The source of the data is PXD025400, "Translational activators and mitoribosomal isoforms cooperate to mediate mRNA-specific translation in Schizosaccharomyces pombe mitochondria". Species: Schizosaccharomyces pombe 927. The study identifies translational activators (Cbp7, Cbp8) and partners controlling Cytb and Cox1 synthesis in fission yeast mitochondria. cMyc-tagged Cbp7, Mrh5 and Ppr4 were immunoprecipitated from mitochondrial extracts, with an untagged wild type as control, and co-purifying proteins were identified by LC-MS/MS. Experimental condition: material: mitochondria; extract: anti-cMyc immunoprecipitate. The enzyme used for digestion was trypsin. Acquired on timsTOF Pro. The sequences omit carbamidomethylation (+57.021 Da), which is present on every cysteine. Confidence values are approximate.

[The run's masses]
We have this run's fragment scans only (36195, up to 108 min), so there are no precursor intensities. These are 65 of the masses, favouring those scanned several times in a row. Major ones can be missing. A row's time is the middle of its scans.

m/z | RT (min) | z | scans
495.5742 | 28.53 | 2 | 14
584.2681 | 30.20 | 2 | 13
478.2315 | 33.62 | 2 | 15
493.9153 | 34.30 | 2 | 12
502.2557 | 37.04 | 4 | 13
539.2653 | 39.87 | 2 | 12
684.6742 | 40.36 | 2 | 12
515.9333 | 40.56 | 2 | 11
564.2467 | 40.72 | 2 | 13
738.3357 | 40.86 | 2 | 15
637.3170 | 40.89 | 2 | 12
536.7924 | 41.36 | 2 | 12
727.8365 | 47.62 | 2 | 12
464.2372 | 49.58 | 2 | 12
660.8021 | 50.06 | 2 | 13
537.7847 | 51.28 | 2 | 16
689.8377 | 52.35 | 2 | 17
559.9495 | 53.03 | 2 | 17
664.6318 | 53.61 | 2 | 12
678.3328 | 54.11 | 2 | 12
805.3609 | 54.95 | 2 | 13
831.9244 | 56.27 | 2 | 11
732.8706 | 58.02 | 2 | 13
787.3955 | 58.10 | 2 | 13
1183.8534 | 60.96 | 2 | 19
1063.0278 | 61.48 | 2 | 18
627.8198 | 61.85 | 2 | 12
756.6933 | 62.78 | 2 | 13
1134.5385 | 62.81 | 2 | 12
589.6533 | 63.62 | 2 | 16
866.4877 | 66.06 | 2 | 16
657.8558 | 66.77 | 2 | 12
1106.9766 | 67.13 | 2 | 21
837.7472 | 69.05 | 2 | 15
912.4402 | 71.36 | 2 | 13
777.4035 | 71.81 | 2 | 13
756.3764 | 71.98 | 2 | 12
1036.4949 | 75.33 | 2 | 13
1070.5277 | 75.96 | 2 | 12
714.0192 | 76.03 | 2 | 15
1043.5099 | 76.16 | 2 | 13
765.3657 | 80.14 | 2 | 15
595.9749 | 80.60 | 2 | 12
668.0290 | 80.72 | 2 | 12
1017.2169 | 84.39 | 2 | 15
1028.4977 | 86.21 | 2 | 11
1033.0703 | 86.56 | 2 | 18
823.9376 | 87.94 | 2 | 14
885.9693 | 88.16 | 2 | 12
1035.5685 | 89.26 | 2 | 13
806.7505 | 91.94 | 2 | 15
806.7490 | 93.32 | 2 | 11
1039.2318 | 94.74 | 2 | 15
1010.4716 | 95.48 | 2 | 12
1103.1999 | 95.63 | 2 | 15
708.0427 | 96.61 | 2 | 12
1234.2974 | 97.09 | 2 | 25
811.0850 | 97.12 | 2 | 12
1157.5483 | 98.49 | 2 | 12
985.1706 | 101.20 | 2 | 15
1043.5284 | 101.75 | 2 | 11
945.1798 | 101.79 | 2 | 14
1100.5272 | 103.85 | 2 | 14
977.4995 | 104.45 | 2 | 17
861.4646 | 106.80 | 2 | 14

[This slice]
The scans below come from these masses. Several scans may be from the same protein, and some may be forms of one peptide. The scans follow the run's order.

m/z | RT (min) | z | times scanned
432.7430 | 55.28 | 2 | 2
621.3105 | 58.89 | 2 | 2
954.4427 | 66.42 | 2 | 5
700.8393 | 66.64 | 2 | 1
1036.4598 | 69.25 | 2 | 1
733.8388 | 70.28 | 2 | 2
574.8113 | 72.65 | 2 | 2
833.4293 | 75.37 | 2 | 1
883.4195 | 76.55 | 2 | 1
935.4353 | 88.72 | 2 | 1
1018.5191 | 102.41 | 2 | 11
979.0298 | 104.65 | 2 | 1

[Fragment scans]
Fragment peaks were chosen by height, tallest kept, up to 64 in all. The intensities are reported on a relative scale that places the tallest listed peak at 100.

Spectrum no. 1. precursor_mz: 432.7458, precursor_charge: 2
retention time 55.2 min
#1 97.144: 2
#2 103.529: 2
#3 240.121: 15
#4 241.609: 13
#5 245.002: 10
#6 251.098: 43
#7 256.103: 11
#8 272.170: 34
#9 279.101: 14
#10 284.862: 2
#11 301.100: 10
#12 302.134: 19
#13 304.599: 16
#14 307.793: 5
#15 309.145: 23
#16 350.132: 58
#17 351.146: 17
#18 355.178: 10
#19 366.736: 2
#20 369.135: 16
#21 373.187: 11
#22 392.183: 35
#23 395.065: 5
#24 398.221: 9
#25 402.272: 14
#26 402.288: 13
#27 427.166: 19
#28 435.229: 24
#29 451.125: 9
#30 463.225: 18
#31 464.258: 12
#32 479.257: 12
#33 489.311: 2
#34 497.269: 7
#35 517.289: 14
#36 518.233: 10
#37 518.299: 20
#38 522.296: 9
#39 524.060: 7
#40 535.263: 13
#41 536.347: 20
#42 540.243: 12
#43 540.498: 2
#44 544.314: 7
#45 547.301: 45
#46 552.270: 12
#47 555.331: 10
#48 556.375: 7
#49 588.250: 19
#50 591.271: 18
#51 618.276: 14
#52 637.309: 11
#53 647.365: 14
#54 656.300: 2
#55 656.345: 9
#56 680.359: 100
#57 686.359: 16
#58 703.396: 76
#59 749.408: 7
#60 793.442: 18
Possible peptides:
- AIYDALAK (prob. 98%)
Explained peaks: 402.272 = y4; 463.225 = b4; 517.289 = y5; 680.359 = y6; 793.442 = y7

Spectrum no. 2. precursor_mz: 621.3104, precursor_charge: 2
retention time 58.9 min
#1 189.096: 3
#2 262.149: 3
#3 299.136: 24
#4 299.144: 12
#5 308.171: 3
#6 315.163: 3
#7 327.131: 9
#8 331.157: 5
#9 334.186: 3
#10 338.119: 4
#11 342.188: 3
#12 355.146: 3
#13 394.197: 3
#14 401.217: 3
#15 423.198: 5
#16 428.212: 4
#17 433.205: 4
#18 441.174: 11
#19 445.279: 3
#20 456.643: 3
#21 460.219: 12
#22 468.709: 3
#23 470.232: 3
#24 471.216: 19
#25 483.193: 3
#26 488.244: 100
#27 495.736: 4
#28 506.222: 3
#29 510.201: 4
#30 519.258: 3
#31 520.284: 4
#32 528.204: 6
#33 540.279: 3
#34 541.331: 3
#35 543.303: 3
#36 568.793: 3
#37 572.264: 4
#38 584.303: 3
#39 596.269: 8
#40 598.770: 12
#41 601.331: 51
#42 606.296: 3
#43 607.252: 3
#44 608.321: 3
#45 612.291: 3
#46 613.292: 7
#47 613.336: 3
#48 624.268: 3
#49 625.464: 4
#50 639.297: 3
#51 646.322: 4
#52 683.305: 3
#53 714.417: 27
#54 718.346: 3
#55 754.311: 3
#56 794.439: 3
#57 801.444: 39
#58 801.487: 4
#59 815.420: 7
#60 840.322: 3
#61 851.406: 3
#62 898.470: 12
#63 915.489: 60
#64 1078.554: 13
Possible peptides:
- YYNSLIPESR (prob. 99%)
Explained peaks: 262.149 = y2; 299.136 = a2; 315.163 = internal NSL; 327.131 = b2; 441.174 = b3; 470.232 = y4-H2O; 471.216 = y4-NH3; 488.244 = y4; 510.201 = b4-H2O; 528.204 = b4; 584.303 = y5-NH3; 601.331 = y5; 624.268 = b5-NH3; 714.417 = y6; 801.444 = y7; 898.470 = y8-NH3; 915.489 = y8; 1078.554 = y9

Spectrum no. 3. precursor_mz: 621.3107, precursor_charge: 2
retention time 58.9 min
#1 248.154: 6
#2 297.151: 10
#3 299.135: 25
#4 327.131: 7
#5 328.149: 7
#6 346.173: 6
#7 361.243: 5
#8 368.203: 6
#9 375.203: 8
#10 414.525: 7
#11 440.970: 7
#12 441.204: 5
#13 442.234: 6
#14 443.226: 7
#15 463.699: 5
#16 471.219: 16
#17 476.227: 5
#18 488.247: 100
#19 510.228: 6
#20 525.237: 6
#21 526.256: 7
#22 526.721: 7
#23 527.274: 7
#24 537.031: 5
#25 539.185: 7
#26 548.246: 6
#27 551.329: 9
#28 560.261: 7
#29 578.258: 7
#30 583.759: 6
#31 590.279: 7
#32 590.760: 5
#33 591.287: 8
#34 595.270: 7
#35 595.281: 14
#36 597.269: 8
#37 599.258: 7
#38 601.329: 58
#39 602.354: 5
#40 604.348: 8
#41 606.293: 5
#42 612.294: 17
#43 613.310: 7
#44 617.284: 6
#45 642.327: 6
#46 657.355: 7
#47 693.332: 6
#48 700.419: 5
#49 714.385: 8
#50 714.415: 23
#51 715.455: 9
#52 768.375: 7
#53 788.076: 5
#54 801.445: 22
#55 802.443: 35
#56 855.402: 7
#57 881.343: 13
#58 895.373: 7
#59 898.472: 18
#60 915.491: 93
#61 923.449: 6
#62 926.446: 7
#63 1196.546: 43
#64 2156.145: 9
Same precursor as scan 2 and at about the same time. The peaks in common include scan 2's b2, y4, y5, y6, y7 and y8.
Possible peptides:
- YYNSLIPESR (prob. 99%)
Explained peaks: 299.135 = a2; 327.131 = b2; 471.219 = y4-NH3; 488.247 = y4; 601.329 = y5; 714.415 = y6; 801.445 = y7; 898.472 = y8-NH3; 915.491 = y8

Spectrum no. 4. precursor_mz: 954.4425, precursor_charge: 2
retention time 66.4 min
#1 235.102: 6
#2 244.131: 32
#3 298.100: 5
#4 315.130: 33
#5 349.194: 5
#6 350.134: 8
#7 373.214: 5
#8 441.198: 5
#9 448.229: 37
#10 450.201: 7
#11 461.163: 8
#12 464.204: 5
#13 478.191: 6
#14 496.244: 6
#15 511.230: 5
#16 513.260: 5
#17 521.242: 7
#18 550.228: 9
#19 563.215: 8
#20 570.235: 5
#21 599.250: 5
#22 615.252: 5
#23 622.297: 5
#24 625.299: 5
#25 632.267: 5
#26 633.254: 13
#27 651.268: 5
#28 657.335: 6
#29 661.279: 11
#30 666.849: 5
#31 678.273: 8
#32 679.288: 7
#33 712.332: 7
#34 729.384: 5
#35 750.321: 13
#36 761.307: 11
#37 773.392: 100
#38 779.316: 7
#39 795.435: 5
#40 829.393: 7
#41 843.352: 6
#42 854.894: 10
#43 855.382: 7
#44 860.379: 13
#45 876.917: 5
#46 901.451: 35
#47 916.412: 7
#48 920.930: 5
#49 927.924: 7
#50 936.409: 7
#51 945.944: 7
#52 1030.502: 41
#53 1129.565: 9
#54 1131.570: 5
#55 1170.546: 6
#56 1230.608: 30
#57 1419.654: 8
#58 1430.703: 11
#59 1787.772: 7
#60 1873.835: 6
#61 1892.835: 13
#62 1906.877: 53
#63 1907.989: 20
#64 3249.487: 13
Possible peptides:
- AQDYAETVEQPEVWSR (prob. 99%)
Explained peaks: 298.100 = b3-NH3; 315.130 = b3; 350.134 = internal DYA; 448.229 = y3; 450.201 = a4; 461.163 = b4-NH3; 478.191 = b4; 678.273 = b6; 761.307 = b7-H2O; 773.392 = y6; 779.316 = b7; 854.894 = y14 2+; 860.379 = b8-H2O; 901.451 = y7; 1030.502 = y8; 1129.565 = y9; 1230.608 = y10; 1430.703 = y12

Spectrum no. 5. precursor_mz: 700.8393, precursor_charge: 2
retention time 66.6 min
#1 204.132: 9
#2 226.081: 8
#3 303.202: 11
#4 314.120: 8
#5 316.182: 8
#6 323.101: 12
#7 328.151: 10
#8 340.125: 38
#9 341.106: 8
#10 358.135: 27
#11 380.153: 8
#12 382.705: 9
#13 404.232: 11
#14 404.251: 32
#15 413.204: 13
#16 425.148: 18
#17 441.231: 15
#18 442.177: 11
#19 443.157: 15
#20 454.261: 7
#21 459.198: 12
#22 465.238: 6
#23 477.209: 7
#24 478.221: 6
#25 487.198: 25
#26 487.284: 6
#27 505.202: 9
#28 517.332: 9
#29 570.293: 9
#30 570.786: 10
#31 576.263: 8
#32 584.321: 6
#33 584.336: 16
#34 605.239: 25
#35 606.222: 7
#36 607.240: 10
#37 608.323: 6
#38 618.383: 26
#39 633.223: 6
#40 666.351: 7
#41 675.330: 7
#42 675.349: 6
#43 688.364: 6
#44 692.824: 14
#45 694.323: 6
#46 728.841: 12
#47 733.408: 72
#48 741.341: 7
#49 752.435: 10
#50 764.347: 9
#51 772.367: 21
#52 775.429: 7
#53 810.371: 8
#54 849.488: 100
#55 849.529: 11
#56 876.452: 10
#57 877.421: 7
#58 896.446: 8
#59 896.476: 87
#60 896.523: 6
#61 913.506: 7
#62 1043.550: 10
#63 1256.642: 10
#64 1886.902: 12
Possible peptides:
- ENNFYDTLTVGK (prob. 99%)
Explained peaks: 204.132 = y2; 226.081 = b2-H2O; 303.202 = y3; 340.125 = b3-H2O; 341.106 = b3-NH3; 358.135 = b3; 404.251 = y4; 477.209 = a4; 487.198 = b4-H2O; 505.202 = b4; 517.332 = y5; 570.293 = y10-H2O 2+; 570.786 = y10-NH3 2+; 618.383 = y6; 733.408 = y7; 896.476 = y8; 1043.550 = y9

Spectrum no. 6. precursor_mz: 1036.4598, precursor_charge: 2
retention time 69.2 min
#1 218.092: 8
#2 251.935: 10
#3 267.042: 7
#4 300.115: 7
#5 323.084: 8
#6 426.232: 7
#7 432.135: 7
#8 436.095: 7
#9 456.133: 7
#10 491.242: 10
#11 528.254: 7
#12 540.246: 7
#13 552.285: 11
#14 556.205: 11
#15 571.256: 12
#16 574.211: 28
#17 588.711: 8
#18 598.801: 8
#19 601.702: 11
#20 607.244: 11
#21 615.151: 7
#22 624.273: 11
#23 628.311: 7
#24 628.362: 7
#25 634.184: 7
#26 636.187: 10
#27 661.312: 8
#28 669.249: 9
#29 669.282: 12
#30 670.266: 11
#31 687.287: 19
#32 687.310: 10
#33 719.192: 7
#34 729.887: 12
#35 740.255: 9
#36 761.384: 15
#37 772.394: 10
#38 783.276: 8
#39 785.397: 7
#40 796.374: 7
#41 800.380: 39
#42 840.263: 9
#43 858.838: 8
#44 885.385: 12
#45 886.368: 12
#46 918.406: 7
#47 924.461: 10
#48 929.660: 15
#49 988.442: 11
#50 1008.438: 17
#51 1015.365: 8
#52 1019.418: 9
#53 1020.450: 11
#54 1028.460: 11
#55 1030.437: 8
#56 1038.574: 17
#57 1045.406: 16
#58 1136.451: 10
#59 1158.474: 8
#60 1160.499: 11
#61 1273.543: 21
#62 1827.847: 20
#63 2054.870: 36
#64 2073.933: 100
Possible peptides:
- GGNDTEIINLCNENSM[Oxidation]FK (prob. 90%)
Explained peaks: 528.254 = y4; 556.205 = b6-H2O; 574.211 = b6; 624.273 = y5-H2O; 669.282 = b7-H2O; 670.266 = b7-NH3; 687.287 = b7; 800.380 = b8; 885.385 = y7; 1045.406 = y8; 1158.474 = y9

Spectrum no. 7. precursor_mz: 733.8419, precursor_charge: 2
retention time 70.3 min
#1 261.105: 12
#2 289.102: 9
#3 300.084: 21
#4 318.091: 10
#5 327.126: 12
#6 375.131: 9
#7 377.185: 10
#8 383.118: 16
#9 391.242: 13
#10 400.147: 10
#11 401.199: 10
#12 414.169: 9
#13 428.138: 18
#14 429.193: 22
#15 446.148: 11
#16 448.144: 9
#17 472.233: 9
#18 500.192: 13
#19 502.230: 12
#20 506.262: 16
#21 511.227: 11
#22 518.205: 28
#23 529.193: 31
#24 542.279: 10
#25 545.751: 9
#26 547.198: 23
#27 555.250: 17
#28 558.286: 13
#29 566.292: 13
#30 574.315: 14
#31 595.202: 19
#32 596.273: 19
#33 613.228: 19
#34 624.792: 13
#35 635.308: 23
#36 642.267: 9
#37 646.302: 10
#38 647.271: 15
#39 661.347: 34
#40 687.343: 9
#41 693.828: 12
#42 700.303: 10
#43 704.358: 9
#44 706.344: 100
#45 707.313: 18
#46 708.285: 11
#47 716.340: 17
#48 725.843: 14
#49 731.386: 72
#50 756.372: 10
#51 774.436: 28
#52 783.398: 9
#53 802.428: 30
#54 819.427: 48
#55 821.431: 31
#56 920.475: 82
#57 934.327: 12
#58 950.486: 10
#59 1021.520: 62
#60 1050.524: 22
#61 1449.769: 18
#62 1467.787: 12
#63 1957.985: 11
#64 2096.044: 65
Possible peptides:
- DSDQTTIAEDLMK (prob. 99%)
Explained peaks: 300.084 = b3-H2O; 318.091 = b3; 391.242 = y3; 428.138 = b4-H2O; 446.148 = b4; 506.262 = y4; 529.193 = b5-H2O; 547.198 = b5; 566.292 = y10-H2O 2+; 635.308 = y5; 706.344 = y6; 819.427 = y7; 920.475 = y8; 1021.520 = y9

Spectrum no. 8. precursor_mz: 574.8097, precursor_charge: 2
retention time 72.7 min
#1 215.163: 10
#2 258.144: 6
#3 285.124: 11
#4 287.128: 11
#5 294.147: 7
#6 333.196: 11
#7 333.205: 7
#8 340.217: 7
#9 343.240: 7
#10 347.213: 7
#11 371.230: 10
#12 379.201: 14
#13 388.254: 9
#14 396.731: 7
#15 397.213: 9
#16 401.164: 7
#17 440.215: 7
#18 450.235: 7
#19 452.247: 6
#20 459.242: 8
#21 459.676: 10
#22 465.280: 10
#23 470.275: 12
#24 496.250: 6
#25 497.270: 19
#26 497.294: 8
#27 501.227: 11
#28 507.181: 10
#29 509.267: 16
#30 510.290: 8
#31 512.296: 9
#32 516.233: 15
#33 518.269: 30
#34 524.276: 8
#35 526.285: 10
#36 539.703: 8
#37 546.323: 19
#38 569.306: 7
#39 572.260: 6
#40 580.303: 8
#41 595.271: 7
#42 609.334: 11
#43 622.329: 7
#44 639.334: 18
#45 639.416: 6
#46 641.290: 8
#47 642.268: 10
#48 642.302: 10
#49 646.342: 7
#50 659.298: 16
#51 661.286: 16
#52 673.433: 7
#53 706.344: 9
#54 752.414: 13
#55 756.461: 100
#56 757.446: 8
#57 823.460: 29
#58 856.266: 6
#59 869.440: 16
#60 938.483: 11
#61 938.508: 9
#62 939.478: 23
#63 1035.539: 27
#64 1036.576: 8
Possible peptides:
- IPDAIESYLK (prob. 99%)
Explained peaks: 379.201 = b4-H2O; 397.213 = b4; 509.267 = y9-H2O 2+; 510.290 = b5; 518.269 = y9 2+; 639.334 = b6; 752.414 = y6; 823.460 = y7; 938.483 = y8; 1035.539 = y9

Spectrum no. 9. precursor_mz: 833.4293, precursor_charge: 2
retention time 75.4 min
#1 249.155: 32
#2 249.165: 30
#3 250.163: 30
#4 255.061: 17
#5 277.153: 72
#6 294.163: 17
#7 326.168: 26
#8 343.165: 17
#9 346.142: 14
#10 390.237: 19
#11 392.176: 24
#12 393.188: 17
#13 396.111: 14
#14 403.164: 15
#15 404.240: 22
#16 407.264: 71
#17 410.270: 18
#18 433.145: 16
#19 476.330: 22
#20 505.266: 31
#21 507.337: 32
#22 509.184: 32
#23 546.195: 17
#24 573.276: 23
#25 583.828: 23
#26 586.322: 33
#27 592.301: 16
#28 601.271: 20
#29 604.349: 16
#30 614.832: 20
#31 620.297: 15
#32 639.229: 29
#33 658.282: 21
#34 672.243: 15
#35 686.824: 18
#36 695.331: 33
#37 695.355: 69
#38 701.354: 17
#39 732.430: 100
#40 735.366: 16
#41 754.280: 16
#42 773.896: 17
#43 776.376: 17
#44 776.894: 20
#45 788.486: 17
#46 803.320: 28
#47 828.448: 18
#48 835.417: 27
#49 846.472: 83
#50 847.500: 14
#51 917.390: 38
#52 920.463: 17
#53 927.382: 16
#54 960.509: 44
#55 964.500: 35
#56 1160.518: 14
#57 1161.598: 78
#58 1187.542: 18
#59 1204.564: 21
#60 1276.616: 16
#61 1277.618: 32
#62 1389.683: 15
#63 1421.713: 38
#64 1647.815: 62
Possible peptides:
- IYIDSNNNPEVFLK (prob. 99%)
Explained peaks: 277.153 = b2; 326.168 = internal PEV; 390.237 = b3; 407.264 = y3; 505.266 = b4; 586.322 = internal PEVFL; 592.301 = b5; 695.355 = y12 2+; 732.430 = y6; 776.894 = y13 2+; 828.448 = y7-H2O; 846.472 = y7; 917.390 = b8-NH3; 960.509 = y8; 1160.518 = b10; 1161.598 = y10; 1276.616 = y11; 1389.683 = y12

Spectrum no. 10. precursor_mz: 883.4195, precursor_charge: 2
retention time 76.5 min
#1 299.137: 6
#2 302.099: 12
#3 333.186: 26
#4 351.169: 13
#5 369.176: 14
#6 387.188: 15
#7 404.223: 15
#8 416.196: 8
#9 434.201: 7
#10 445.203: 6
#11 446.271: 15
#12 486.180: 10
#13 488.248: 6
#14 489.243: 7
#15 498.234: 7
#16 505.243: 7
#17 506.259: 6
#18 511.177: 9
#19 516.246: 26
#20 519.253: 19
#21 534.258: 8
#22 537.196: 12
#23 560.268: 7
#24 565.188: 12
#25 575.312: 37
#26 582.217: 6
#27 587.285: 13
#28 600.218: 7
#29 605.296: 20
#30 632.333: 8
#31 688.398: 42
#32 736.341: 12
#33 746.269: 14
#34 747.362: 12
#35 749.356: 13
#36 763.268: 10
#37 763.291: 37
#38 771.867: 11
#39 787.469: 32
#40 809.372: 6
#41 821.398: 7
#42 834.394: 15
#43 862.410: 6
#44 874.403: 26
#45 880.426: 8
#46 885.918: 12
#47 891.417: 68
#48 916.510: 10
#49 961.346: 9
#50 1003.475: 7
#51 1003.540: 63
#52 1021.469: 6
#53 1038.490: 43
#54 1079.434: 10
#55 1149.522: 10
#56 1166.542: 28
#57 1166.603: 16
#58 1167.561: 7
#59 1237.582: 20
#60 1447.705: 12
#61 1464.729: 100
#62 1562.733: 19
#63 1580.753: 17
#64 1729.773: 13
Possible peptides:
- ADDPSNYSEVIELASR (prob. 99%)
Explained peaks: 299.137 = internal PSN; 302.099 = b3; 333.186 = y3; 446.271 = y4; 486.180 = b5; 575.312 = y5; 582.217 = b6-H2O; 600.218 = b6; 688.398 = y6; 746.269 = b7-NH3; 763.291 = b7; 787.469 = y7; 874.403 = parent-H2O 2+; 916.510 = y8; 961.346 = b9-H2O; 1003.540 = y9; 1166.603 = y10; 1447.705 = y13-NH3; 1464.729 = y13; 1562.733 = y14-NH3

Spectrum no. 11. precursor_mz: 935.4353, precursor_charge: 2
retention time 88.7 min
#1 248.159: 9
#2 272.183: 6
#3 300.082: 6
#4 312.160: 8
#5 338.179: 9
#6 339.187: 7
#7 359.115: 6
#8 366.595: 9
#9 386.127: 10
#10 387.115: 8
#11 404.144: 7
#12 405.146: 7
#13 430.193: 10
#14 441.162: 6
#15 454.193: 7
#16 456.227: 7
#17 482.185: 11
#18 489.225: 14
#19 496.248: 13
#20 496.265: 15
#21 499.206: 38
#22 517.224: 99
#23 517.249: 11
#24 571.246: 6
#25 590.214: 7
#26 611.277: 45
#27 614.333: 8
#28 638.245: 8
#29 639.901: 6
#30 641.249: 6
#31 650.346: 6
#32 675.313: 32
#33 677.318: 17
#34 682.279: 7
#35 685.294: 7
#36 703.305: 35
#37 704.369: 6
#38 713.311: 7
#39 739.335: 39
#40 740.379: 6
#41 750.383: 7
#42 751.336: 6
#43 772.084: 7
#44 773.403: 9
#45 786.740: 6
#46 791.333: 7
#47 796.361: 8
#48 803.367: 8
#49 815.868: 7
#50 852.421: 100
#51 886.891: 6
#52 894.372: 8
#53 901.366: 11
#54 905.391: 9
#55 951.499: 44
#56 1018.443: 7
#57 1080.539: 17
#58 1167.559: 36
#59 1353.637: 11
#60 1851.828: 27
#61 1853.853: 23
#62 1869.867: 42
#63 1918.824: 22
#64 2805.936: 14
Possible peptides:
- SDSNLWSEVLQDSAYR (prob. 99%)
Explained peaks: 338.179 = y2; 386.127 = b4-H2O; 387.115 = b4-NH3; 404.144 = b4; 430.193 = internal DSNL; 489.225 = a5; 496.248 = y4; 499.206 = b5-H2O; 517.224 = b5; 611.277 = y5; 677.318 = y11 2+; 685.294 = b6-H2O; 703.305 = b6; 739.335 = y6; 852.421 = y7; 901.366 = b8-H2O; 951.499 = y8; 1018.443 = b9; 1080.539 = y9; 1167.559 = y10; 1353.637 = y11; 1869.867 = parent

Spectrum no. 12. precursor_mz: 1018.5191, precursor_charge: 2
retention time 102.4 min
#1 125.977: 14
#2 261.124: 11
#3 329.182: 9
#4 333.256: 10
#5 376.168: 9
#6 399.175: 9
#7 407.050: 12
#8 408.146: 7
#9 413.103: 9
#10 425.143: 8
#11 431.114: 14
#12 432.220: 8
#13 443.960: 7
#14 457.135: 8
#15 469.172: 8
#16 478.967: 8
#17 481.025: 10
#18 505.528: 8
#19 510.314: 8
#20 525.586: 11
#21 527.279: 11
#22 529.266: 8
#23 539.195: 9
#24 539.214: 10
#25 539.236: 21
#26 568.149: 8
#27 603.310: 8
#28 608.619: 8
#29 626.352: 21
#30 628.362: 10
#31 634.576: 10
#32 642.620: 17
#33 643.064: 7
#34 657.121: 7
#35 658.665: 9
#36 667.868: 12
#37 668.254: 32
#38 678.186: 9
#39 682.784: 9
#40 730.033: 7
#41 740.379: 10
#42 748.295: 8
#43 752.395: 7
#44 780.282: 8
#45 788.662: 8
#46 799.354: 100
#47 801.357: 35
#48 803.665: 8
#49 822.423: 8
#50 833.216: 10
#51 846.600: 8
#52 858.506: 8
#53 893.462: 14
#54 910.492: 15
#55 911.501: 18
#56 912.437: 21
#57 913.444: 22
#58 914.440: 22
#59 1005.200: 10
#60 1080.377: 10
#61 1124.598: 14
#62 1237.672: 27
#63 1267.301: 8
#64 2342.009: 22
Possible peptides: no confident match

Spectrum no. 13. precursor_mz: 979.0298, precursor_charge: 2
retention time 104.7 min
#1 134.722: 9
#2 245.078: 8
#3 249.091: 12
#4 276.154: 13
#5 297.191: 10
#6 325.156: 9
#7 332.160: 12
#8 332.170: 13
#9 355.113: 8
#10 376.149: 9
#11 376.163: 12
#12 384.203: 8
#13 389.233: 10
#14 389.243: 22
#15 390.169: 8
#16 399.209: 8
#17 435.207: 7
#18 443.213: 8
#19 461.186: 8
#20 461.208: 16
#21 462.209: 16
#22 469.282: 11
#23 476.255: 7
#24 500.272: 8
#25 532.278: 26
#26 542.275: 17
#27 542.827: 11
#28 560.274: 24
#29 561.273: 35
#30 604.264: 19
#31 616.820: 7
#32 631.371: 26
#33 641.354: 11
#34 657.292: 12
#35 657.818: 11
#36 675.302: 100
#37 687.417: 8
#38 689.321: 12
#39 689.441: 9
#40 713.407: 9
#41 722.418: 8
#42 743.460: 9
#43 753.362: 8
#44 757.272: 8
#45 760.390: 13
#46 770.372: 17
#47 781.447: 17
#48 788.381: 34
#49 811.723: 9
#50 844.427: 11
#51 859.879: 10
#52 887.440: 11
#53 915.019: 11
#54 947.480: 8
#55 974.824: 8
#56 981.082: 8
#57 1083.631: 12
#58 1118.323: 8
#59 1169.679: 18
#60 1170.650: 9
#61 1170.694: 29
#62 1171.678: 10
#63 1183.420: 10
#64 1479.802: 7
Possible peptides:
- ALM[Oxidation]EVDLPSQLIELLEK (prob. 99%)
Explained peaks: 276.154 = y2; 332.160 = b3; 389.243 = y3; 390.169 = internal LM[Oxidation]E; 461.208 = b4; 532.278 = a5; 542.275 = b5-H2O; 560.274 = b5; 631.371 = y5; 657.292 = b6-H2O; 675.302 = b6; 760.390 = a7; 770.372 = b7-H2O; 788.381 = b7; 1169.679 = y10; 1479.802 = y13-NH3

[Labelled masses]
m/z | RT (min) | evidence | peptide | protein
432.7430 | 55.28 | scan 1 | AIYDALAK | chc1
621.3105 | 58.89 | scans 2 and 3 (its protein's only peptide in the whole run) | YYNSLIPESR | gpi10 (rests on one peptide)
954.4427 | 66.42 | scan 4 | AQDYAETVEQPEVWSR | chc1
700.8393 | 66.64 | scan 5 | ENNFYDTLTVGK | chc1
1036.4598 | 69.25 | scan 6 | GGNDTEIINLCNENSM[Oxidation]FK | chc1
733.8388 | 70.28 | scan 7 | DSDQTTIAEDLMK | chc1
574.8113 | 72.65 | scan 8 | IPDAIESYLK | chc1
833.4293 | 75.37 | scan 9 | IYIDSNNNPEVFLK | chc1
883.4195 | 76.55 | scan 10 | ADDPSNYSEVIELASR | chc1
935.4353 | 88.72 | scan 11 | SDSNLWSEVLQDSAYR | chc1
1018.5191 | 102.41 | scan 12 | no label | -
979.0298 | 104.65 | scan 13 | ALM[Oxidation]EVDLPSQLIELLEK | chc1

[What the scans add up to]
- Scans 1, 4, 5, 6, 7, 8, 9, 10, 11 and 13: 10 peptides of Probable clathrin heavy chain (chc1, Q10161). These scans cover residues 871-904, 921-938, 948-963, 990-1006, 1091-1106, 1117-1142 and 1538-1550 of its 1666 residues.